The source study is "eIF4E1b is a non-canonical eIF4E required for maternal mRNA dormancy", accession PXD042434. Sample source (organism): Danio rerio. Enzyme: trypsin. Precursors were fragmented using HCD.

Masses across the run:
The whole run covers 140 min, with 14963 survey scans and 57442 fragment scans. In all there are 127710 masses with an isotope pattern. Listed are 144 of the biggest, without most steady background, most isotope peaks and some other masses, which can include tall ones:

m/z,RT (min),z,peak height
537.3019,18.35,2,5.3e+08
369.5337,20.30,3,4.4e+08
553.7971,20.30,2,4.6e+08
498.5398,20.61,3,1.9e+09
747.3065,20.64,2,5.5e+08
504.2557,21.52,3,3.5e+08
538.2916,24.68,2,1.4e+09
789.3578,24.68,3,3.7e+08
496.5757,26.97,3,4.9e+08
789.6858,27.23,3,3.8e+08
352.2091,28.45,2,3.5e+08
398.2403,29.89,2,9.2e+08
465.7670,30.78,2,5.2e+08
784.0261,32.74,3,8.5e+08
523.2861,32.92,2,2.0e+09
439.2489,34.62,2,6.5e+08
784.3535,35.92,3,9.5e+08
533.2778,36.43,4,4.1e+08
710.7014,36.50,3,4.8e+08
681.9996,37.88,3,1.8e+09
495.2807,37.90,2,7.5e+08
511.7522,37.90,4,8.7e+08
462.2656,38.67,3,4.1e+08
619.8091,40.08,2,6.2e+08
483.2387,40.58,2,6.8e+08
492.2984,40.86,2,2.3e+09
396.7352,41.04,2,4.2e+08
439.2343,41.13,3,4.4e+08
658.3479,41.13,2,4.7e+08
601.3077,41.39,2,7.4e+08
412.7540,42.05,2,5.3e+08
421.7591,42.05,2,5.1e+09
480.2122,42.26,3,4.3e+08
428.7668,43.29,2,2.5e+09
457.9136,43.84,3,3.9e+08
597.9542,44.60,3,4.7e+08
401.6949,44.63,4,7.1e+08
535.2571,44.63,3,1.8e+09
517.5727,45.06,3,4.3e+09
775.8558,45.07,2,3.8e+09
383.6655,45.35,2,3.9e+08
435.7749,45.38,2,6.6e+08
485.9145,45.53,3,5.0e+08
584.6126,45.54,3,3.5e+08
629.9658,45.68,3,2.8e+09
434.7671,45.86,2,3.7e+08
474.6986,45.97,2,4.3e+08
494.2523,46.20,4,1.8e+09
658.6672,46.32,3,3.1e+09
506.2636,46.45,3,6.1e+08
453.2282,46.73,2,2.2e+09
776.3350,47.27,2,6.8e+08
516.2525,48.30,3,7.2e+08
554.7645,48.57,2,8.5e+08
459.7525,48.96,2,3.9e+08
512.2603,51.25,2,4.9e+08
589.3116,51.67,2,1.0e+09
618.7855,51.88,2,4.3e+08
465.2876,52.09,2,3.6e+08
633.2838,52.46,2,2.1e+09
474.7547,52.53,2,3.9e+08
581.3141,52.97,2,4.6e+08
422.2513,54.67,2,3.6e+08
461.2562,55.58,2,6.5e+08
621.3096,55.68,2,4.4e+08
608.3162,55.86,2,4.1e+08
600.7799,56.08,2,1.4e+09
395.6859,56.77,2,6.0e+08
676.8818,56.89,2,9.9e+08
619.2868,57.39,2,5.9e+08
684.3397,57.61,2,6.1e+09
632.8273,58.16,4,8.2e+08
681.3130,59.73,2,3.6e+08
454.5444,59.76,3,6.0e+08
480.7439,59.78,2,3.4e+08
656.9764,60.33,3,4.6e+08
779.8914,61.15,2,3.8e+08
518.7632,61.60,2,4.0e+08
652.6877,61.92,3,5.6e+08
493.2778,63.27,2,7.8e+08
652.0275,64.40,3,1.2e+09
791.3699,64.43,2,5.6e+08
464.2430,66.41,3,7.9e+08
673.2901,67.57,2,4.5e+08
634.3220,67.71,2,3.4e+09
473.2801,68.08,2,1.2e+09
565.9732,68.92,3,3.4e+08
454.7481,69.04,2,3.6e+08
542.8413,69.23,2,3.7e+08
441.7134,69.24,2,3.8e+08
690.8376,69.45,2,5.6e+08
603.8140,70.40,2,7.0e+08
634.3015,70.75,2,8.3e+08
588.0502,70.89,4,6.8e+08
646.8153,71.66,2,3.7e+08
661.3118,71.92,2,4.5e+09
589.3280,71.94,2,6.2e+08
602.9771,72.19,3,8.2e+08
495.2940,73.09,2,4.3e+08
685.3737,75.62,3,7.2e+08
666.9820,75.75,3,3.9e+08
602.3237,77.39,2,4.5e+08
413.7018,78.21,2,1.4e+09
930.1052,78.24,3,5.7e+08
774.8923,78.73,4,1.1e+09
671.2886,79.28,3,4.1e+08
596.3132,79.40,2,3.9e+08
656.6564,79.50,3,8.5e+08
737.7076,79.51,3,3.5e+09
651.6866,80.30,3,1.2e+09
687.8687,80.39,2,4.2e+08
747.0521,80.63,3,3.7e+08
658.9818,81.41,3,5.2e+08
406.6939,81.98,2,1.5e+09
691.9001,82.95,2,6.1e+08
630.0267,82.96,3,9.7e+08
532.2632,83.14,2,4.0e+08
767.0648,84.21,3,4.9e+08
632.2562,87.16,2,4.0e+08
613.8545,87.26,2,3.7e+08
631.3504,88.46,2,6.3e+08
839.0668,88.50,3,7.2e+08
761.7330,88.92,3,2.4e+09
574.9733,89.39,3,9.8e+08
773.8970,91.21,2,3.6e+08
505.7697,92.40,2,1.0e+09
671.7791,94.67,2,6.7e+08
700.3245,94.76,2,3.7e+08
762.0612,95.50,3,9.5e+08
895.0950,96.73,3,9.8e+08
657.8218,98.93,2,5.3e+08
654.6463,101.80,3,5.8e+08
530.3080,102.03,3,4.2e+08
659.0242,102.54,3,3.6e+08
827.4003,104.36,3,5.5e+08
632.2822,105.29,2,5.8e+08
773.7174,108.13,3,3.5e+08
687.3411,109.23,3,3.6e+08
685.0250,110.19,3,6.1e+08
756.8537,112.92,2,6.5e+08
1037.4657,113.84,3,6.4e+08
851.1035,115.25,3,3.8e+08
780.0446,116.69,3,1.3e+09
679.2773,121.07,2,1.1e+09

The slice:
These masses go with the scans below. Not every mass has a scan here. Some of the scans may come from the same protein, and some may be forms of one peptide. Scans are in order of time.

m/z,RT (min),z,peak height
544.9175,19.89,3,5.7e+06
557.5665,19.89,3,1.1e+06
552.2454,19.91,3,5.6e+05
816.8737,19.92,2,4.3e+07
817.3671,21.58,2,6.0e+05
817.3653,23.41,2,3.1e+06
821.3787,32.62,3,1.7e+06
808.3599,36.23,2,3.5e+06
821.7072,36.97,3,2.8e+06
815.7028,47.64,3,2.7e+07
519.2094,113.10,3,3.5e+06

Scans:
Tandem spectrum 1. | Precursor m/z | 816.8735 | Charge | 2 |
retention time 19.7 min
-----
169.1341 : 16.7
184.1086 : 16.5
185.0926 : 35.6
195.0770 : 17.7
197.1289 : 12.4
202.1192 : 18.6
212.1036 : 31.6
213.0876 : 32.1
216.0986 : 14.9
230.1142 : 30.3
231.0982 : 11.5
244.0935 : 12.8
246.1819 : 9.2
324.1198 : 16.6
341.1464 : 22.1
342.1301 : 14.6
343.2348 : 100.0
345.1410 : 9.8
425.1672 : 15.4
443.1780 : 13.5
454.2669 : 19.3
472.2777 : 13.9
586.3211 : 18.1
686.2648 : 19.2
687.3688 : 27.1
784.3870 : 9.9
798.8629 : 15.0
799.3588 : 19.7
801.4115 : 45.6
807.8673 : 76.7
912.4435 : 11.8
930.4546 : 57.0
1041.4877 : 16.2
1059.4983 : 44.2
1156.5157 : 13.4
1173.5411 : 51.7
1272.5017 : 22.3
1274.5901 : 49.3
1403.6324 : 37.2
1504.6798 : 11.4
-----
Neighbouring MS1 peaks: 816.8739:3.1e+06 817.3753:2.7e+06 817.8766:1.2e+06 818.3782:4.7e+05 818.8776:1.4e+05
Interpretation: QTETNEENTNEPVK
Est. probability: 99%
Not ruled out: nothing close
Protein: Zygote arrest protein 1 (zar1, Q7T3T8)
Matched peaks: 343.23 y3, 807.87 parent-H2O^2+, 930.45 y8, 1173.54 y10, 1274.59 y11, 801.41 y7, 1059.50 y9, 1403.63 y12, 213.09 b2-NH3, 212.10 b2-H2O, 230.11 b2, 687.37 y6, 1272.50 b11-H2O, 341.15 b3-H2O, 454.27 y4-H2O, 686.26 b6-NH3, 202.12 a2, 586.32 y5, 169.13 int(PV-CO), 1041.49 y9-H2O, 216.10 int(TN), 342.13 b3-NH3, 472.28 y4, 443.18 b4-NH3, 1156.52 y10-NH3, 244.09 int(NE), 197.13 int(PV), 912.44 y8-H2O, 231.10 int(TE), 1504.68 y13, 784.39 y7-NH3, 345.14 int(ETN), 246.18 y2

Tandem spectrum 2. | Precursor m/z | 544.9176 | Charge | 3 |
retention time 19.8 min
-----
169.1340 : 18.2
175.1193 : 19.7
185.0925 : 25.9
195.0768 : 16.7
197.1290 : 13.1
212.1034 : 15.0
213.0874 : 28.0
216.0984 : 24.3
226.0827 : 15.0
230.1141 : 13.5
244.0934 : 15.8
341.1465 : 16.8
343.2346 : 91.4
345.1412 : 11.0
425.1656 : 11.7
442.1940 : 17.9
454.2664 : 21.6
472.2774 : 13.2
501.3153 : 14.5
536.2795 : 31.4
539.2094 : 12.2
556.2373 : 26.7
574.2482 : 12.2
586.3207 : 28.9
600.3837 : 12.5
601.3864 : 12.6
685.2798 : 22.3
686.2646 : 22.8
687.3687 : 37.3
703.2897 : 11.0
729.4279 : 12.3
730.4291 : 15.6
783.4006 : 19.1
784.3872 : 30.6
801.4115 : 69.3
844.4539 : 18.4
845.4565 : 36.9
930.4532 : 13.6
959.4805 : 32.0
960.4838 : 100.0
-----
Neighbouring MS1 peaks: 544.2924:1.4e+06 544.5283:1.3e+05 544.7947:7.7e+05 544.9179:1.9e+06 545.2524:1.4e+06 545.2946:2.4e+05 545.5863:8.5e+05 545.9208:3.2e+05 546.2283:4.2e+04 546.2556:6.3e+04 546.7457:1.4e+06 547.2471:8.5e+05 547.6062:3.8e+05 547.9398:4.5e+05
The same neutral mass as scan 1, in a different charge state and at about the same time. Shared peaks include that scan's b2, y3, y4, y5, y6, y7 and y8.
Interpretation: QTETNEENTNEPVK
Est. probability: 99%
Not ruled out: nothing close
Protein: Zygote arrest protein 1 (zar1, Q7T3T8)
Matched peaks: 343.23 y3, 801.41 y7, 687.37 y6, 784.39 y7-NH3, 586.32 y5, 213.09 b2-NH3, 556.24 b5-H2O, 216.10 int(TN), 686.26 b6-NH3, 685.28 b6-H2O, 454.27 y4-H2O, 783.40 y7-H2O, 169.13 int(PV-CO), 442.19 b4-H2O, 341.15 b3-H2O, 244.09 int(NE), 226.08 int(NE-H2O), 212.10 b2-H2O, 930.45 y8, 230.11 b2, 472.28 y4, 197.13 int(PV), 574.25 b5, 703.29 b6, 345.14 int(ETN)
Probable second peptide in the scan: KDDEVQVVR (2+, m/z 544.29): 175.12 y1, 501.32 y4, 600.38 y5, 729.43 y6, 844.45 y7, 959.48 y8

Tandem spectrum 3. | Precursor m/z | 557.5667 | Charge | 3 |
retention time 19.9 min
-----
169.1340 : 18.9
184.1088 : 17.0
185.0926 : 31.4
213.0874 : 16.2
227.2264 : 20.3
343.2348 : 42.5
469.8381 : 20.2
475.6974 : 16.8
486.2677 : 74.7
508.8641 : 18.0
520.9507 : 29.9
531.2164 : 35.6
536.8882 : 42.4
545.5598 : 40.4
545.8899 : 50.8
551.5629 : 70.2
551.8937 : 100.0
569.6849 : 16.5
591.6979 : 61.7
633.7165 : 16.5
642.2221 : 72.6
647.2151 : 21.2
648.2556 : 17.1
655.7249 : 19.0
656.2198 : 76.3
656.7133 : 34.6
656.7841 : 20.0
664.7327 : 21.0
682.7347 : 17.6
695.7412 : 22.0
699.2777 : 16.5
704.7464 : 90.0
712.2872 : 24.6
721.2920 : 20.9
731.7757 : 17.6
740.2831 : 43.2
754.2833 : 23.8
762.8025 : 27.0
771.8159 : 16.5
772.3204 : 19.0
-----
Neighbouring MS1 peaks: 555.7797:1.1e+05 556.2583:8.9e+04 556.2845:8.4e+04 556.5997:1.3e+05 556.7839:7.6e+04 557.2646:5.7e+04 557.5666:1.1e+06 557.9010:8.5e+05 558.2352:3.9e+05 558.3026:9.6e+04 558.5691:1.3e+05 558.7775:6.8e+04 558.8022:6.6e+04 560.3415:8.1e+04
Interpretation: QTETNEENTNEPVK with a calcium ion in place of two protons (+37.947 Da); the site is not settled
Est. probability: 40%
Not ruled out: nothing close
Protein: Zygote arrest protein 1 (zar1, Q7T3T8), if the peptide is right
Matched peaks: 551.89 parent-NH3^3+, 551.56 parent-H2O^3+, 343.23 y3, 762.80 y13-H2O^2+, 712.29 y12-H2O^2+, 721.29 y12^2+, 772.32 y13^2+ M+1, 648.26 y11-NH3^2+, 475.70 y8-H2O^2+, 771.82 y13^2+, 213.09 b2-NH3

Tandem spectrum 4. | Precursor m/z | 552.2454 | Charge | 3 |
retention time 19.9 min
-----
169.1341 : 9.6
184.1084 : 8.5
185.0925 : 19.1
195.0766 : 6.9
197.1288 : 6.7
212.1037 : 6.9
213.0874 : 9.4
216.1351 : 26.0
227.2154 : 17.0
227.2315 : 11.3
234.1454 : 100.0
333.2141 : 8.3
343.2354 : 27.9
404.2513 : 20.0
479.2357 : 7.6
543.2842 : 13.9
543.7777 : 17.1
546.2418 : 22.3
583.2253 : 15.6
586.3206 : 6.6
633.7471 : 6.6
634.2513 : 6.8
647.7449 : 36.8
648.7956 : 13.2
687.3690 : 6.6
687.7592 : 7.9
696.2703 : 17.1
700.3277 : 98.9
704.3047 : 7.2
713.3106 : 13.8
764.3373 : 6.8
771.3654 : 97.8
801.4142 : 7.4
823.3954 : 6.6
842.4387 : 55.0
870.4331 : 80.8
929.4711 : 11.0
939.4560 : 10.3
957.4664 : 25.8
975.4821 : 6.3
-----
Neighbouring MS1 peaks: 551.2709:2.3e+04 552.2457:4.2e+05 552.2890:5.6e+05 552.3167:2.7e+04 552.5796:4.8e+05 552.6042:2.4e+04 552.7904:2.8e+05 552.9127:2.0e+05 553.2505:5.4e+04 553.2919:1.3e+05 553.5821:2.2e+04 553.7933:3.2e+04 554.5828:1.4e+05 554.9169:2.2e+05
Interpretation: QTETNEENTNEPVK + a sodium ion in place of a proton (+21.982 Da) (site open)
Est. probability: 40%
Not ruled out: nothing close
Protein: Zygote arrest protein 1 (zar1, Q7T3T8), if the peptide is right
Matched peaks: 343.24 y3, 546.24 parent-H2O^3+, 713.31 y12^2+, 648.80 y11^2+, 213.09 b2-NH3, 801.41 y7, 704.30 y12-H2O^2+, 212.10 b2-H2O, 687.37 y6, 586.32 y5

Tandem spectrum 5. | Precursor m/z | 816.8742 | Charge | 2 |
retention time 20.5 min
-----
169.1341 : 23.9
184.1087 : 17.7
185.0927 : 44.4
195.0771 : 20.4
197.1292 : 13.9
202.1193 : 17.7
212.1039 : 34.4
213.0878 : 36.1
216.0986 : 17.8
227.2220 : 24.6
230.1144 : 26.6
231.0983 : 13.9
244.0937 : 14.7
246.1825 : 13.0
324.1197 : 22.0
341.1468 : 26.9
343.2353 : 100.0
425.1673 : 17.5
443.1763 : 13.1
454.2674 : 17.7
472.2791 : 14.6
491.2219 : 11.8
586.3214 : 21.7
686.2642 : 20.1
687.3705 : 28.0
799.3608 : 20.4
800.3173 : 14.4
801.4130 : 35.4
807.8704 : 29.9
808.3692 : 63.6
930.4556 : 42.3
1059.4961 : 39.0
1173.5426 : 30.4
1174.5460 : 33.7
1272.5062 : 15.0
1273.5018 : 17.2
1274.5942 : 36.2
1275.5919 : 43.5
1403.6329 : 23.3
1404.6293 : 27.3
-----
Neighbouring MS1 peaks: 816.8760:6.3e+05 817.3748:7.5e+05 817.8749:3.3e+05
Same precursor as scan 1. Shared peaks include scan 1's y5, y6, y7, y8, y9, y10, y11 and y12.
Interpretation: QTETNEENTNEPVK
Est. probability: 99%
Not ruled out: nothing close
Protein: Zygote arrest protein 1 (zar1, Q7T3T8)
Matched peaks: 343.24 y3, 1275.59 y11 M+1, 930.46 y8, 1059.50 y9, 1274.59 y11, 213.09 b2-NH3, 801.41 y7, 212.10 b2-H2O, 1174.55 y10 M+1, 1173.54 y10, 807.87 parent-H2O^2+, 687.37 y6, 1404.63 y12 M+1, 341.15 b3-H2O, 230.11 b2, 169.13 int(PV-CO), 1403.63 y12, 586.32 y5, 686.26 b6-NH3, 216.10 int(TN), 202.12 a2, 454.27 y4-H2O, 1273.50 b11-H2O M+1, 1272.51 b11-H2O, 244.09 int(NE), 472.28 y4, 231.10 int(TE), 197.13 int(PV), 443.18 b4-NH3, 246.18 y2

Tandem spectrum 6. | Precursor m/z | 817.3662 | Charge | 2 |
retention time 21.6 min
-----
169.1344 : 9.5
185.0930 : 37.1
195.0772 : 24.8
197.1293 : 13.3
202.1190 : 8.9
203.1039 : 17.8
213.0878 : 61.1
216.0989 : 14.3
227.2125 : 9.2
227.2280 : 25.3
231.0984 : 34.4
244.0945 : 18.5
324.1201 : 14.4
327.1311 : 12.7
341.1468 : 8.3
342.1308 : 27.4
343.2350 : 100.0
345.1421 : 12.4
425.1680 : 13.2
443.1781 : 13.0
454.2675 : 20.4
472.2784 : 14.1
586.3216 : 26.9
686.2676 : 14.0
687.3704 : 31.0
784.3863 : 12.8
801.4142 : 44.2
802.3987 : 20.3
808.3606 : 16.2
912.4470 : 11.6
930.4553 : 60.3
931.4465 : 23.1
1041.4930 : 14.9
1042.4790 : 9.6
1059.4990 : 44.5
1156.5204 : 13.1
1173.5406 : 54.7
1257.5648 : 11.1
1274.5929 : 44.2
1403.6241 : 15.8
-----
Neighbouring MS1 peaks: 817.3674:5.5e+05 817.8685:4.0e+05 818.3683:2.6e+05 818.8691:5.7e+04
Relative to scan 5, the neutral mass is about 0.98 Da heavier. Recurring here: that scan's y5, y6, y7, y8, y9, y10, y11 and y12. Moved by the same mass: that scan's b2 to 231.10.
Interpretation: Q[Deamidated]TETNEENTNEPVK
Est. probability: 99%
Not ruled out: nothing close
Protein: Zygote arrest protein 1 (zar1, Q7T3T8)
Matched peaks: 343.24 y3, 213.09 b2-H2O, 930.46 y8, 1173.54 y10, 1059.50 y9, 1274.59 y11, 801.41 y7, 231.10 b2, 687.37 y6, 342.13 b3-H2O, 586.32 y5, 454.27 y4-H2O, 244.09 int(NE), 203.10 a2, 808.36 parent-H2O^2+, 1403.62 y12, 1041.49 y9-H2O, 216.10 int(TN), 472.28 y4, 686.27 b6-H2O, 197.13 int(PV), 1156.52 y10-NH3, 443.18 b4-H2O, 784.39 y7-NH3, 327.13 int(ETN-H2O), 345.14 int(ETN), 912.45 y8-H2O, 1257.56 y11-NH3, 1042.48 y9-NH3, 169.13 int(PV-CO), 341.15 int(NEP)

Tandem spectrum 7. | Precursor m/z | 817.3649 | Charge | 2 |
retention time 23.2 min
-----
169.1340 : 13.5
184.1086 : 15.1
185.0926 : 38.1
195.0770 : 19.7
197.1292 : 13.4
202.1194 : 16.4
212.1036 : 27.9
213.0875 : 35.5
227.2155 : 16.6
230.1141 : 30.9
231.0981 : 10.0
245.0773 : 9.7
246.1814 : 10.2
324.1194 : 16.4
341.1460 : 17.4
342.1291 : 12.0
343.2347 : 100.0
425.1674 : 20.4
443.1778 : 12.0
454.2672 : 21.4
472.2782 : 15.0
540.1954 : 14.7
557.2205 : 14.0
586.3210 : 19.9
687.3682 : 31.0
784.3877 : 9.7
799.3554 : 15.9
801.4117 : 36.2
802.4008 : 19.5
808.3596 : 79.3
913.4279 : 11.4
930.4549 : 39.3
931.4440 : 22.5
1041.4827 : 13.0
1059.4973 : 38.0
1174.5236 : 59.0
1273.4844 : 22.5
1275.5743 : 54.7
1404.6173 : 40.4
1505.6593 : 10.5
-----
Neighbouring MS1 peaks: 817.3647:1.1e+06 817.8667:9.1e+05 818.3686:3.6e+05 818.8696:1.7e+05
The same precursor as scan 6, but 2 min later. A modification may sit on another residue here, which would move the fragments between the two sites. Recurring here: scan 6's y3, y4, y5, y6, y7, y8 and y9.
Interpretation: QTETN[Deamidated]EENTNEPVK
Est. probability: 99%
Not ruled out: nothing close
Protein: Zygote arrest protein 1 (zar1, Q7T3T8)
Matched peaks: 343.23 y3, 808.36 parent-H2O^2+, 1174.52 y10, 1275.57 y11, 1404.62 y12, 930.45 y8, 1059.50 y9, 801.41 y7, 213.09 b2-NH3, 687.37 y6, 230.11 b2, 212.10 b2-H2O, 1273.48 b11-H2O, 454.27 y4-H2O, 586.32 y5, 341.15 b3-H2O, 202.12 a2, 472.28 y4, 557.22 b5-H2O, 169.13 int(PV-CO), 197.13 int(PV), 1041.48 y9-H2O, 342.13 b3-NH3, 443.18 b4-NH3, 913.43 y8-NH3, 1505.66 y13, 246.18 y2, 231.10 int(TE), 784.39 y7-NH3, 245.08 int(N[Deamidated]E)

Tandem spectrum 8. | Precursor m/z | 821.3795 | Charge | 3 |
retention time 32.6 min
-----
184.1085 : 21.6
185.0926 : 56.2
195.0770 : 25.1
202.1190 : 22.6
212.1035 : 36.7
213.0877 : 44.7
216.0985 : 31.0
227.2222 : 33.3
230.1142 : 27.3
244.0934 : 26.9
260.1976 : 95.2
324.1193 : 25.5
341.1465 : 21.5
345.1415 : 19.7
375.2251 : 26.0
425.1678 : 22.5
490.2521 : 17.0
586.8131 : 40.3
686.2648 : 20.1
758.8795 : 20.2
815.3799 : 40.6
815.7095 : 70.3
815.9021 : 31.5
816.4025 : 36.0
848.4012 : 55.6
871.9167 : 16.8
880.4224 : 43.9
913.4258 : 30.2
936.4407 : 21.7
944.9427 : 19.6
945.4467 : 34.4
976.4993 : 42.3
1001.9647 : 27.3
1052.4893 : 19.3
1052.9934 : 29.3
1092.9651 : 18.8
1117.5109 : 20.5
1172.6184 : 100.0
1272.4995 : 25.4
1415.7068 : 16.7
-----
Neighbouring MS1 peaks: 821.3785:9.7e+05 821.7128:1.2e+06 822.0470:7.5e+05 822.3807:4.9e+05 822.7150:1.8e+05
Relative to scan 5, this peptide measures about 829.38 Da heavier. Recurring here: scan 5's b2. Shifted by that mass: scan 5's y3 to 1172.62 (y10 here), y5 to 1415.71 (y12 here).
Interpretation: QTETNEENTNEPVKTEQDDLK
Est. probability: 99%
Not ruled out: nothing close
Protein: Zygote arrest protein 1 (zar1, Q7T3T8)
Matched peaks: 1172.62 y10, 260.20 y2, 815.71 parent-NH3^3+, 848.40 y7, 213.09 b2-NH3, 880.42 y15^2+, 976.50 y8, 815.38 parent-H2O^3+, 586.81 y10^2+, 212.10 b2-H2O, 816.40 y14^2+ M+1, 945.45 y16^2+ M+1, 815.90 y14^2+, 216.10 int(TN), 1052.99 y18^2+ M+1, 230.11 b2, 1001.96 y17^2+, 244.09 int(NE), 375.23 y3, 1272.50 b11-H2O, 202.12 a2, 341.15 b3-H2O, 758.88 y13^2+, 686.26 b6-NH3, 345.14 int(ETN), 944.94 y16^2+, 1052.49 y18^2+, 1092.97 b19-H2O^2+, 490.25 y4, 871.92 y15-NH3^2+, 1415.71 y12

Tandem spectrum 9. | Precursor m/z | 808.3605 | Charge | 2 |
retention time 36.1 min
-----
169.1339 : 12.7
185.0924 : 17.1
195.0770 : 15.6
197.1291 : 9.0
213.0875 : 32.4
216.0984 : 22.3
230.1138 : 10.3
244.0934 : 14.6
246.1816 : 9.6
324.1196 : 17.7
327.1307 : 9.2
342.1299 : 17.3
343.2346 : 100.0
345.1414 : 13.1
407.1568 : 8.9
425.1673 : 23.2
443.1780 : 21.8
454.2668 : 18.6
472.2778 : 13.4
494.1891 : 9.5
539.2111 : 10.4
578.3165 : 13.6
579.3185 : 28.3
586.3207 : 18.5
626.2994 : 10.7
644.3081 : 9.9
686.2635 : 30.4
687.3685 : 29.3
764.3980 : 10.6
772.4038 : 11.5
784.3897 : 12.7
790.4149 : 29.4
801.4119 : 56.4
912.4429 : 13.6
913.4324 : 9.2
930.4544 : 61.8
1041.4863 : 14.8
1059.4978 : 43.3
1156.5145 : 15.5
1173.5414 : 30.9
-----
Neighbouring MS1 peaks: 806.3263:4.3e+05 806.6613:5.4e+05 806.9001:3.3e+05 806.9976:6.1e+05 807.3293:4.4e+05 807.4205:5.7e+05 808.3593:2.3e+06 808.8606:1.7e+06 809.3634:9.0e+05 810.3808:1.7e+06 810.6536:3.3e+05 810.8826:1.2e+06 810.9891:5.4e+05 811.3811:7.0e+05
Compared with scan 2, the neutral mass is about 17.02 Da lighter. The peaks in common include that scan's y3, y4, y5, y6, y7 and y8. Moved by the same mass: that scan's b2 to 213.09, b6 to 686.26.
Interpretation: [Gln->pyro-Glu]-QTETNEENTNEPVK
Est. probability: 99%
Not ruled out: nothing close
Protein: Zygote arrest protein 1 (zar1, Q7T3T8)
Matched peaks: 343.23 y3, 930.45 y8, 801.41 y7, 1059.50 y9, 213.09 b2, 1173.54 y10, 686.26 b6, 687.37 y6, 425.17 b4-H2O, 216.10 int(TN), 443.18 b4, 454.27 y4-H2O, 586.32 y5, 324.12 b3-H2O, 342.13 b3, 185.09 a2, 195.08 b2-H2O, 1156.51 y10-NH3, 1041.49 y9-H2O, 244.09 int(NE), 912.44 y8-H2O, 472.28 y4, 345.14 int(ETN), 169.13 int(PV-CO), 784.39 y7-NH3, 539.21 b5-H2O, 246.18 y2, 327.13 int(ETN-H2O), 913.43 y8-NH3, 197.13 int(PV)

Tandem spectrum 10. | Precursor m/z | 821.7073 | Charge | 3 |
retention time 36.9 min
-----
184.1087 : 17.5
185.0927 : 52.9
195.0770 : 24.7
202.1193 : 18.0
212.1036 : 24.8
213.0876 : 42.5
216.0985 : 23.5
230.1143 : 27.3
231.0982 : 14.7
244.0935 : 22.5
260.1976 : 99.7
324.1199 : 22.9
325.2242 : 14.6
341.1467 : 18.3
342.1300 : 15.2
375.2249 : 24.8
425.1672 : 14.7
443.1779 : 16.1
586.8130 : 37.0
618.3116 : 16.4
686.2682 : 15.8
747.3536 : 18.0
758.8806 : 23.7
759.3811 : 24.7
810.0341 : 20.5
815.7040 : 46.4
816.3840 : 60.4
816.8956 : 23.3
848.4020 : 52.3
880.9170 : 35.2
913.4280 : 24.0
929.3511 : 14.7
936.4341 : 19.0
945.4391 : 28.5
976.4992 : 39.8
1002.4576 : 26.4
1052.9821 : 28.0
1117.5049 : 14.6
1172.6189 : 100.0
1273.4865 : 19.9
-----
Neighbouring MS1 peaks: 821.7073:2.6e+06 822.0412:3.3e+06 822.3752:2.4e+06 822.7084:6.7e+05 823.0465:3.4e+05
Against scan 8, this peptide measures about 0.98 Da heavier. The peaks in common include that scan's b2, y2, y3, y7, y8, y10, y10^2+ and y13^2+. Shifted by that mass, divided by the ion's charge: scan 8's y15^2+ to 880.92, y16^2+ to 945.44, y17^2+ to 1002.46, y18^2+ to 1052.98.
Interpretation: QTETNEEN[Deamidated]TNEPVKTEQDDLK
Est. probability: 80%
Not ruled out: QTETNEENTN[Deamidated]EPVKTEQDDLK (15%)
Same sequence; the site is what is uncertain.
Protein: Zygote arrest protein 1 (zar1, Q7T3T8)
Matched peaks for the first candidate: 1172.62 y10, 260.20 y2, 848.40 y7, 815.70 parent-H2O^3+, 213.09 b2-NH3, 976.50 y8, 586.81 y10^2+, 880.92 y15^2+, 945.44 y16^2+, 1052.98 y18^2+, 230.11 b2, 1002.46 y17^2+, 212.10 b2-H2O, 375.22 y3, 759.38 y13^2+ M+1, 758.88 y13^2+, 216.10 int(TN), 244.09 int(NE), 1273.49 b11-H2O, 936.43 y16-H2O^2+, 341.15 b3-H2O, 747.35 y6, 202.12 a2, 618.31 y5, 443.18 b4-NH3, 686.27 b6-NH3, 342.13 b3-NH3, 929.35 b8-H2O, 231.10 int(TE), 325.22 int(PVK), 1117.50 y19^2+

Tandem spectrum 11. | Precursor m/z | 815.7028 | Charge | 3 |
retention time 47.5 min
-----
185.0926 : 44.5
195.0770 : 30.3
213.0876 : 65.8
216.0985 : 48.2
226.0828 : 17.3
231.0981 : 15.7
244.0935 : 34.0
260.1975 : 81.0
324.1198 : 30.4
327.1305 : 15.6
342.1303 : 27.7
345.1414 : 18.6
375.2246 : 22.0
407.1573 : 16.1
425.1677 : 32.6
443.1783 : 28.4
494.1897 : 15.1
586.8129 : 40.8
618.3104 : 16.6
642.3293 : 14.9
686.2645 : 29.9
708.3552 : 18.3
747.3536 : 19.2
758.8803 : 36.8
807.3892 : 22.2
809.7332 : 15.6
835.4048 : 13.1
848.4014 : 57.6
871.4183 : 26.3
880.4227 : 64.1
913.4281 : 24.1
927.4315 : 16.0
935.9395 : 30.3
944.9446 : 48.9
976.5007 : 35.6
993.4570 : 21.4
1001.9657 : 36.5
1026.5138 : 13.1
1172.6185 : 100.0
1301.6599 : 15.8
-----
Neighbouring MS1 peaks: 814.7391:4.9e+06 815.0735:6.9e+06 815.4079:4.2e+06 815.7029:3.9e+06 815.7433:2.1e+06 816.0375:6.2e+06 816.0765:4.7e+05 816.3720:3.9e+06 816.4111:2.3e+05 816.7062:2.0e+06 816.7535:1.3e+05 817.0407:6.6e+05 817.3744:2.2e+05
Compared with scan 8, this peptide measures about 17.03 Da lighter. Shared peaks include scan 8's y7, y8, y10, y10^2+, y13^2+, y15^2+, y16^2+ and y17^2+. Shifted by that mass: scan 8's b2 to 213.09.
Interpretation: [Gln->pyro-Glu]-QTETNEENTNEPVKTEQDDLK
Est. probability: 99%
Not ruled out: nothing close
Protein: Zygote arrest protein 1 (zar1, Q7T3T8)
Matched peaks: 1172.62 y10, 260.20 y2, 213.09 b2, 880.42 y15^2+, 848.40 y7, 944.94 y16^2+, 216.10 int(TN), 185.09 a2, 586.81 y10^2+, 758.88 y13^2+, 1001.97 y17^2+, 976.50 y8, 244.09 int(NE), 425.17 b4-H2O, 324.12 b3-H2O, 935.94 y16-H2O^2+, 195.08 b2-H2O, 686.26 b6, 443.18 b4, 342.13 b3, 871.42 y15-H2O^2+, 807.39 y14-NH3^2+, 375.22 y3, 993.46 y17-NH3^2+, 747.35 y6, 345.14 int(ETN), 708.36 y12^2+, 226.08 int(NE-H2O), 618.31 y5, 1301.66 y11, 231.10 int(TE), 327.13 int(ETN-H2O), 642.33 y11-H2O^2+

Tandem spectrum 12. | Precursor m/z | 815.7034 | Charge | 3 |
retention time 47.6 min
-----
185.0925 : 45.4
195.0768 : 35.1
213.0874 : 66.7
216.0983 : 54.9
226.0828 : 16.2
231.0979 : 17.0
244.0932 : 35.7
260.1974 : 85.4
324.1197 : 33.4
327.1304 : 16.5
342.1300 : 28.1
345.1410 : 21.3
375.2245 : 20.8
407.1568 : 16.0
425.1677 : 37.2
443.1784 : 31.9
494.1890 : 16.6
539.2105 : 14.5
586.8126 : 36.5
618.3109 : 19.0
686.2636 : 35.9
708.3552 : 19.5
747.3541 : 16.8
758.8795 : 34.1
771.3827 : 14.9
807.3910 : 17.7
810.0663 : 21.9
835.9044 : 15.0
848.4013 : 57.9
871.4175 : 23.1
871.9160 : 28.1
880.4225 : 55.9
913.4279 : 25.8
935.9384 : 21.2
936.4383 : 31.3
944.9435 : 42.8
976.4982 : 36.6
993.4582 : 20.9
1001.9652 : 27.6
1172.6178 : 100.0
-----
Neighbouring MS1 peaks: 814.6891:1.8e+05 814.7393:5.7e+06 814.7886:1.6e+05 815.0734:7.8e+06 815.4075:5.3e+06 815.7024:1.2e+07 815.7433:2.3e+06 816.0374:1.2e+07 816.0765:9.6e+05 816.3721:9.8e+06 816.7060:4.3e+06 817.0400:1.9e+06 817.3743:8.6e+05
The same precursor as scan 11 and at about the same time. The peaks in common include scan 11's y8, y10, y10^2+, y12^2+, y13^2+, y15^2+, y16^2+ and y17^2+.
Interpretation: [Gln->pyro-Glu]-QTETNEENTNEPVKTEQDDLK
Est. probability: 99%
Not ruled out: nothing close
Protein: Zygote arrest protein 1 (zar1, Q7T3T8)
Matched peaks: 1172.62 y10, 260.20 y2, 213.09 b2, 848.40 y7, 880.42 y15^2+, 216.10 int(TN), 185.09 a2, 944.94 y16^2+, 425.17 b4-H2O, 976.50 y8, 586.81 y10^2+, 686.26 b6, 244.09 int(NE), 195.08 b2-H2O, 758.88 y13^2+, 324.12 b3-H2O, 443.18 b4, 936.44 y16-NH3^2+, 342.13 b3, 871.92 y15-NH3^2+, 1001.97 y17^2+, 871.42 y15-H2O^2+, 345.14 int(ETN), 935.94 y16-H2O^2+, 993.46 y17-NH3^2+, 375.22 y3, 708.36 y12^2+, 618.31 y5, 807.39 y14-NH3^2+, 231.10 int(TE), 747.35 y6, 327.13 int(ETN-H2O), 226.08 int(NE-H2O), 539.21 b5-H2O

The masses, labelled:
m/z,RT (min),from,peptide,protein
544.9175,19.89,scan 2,QTETNEENTNEPVK,zar1
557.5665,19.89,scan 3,"QTETNEENTNEPVK and a calcium ion in place of two protons (+37.947 Da), position not fixed by the fragments (only a guess)","zar1, if the peptide is right"
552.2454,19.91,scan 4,"QTETNEENTNEPVK plus a sodium ion in place of a proton (+21.982 Da), site not determined (only a guess)","zar1, if the peptide is right"
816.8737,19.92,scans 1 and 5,QTETNEENTNEPVK,zar1
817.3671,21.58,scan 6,Q[Deamidated]TETNEENTNEPVK,zar1
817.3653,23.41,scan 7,QTETN[Deamidated]EENTNEPVK,zar1
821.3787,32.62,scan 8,QTETNEENTNEPVKTEQDDLK,zar1
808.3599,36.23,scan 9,[Gln->pyro-Glu]-QTETNEENTNEPVK,zar1
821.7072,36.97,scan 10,QTETNEEN[Deamidated]TNEPVKTEQDDLK (site uncertain),zar1
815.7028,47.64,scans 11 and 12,[Gln->pyro-Glu]-QTETNEENTNEPVKTEQDDLK,zar1
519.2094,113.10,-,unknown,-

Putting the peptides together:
- Scans 1, 2, 5, 6, 7, 8, 9, 10, 11 and 12: 2 peptides of Zygote arrest protein 1 (zar1, Q7T3T8). These scans cover residues 198-218 of its 329 residues. Scans 3 and 4 may belong here too.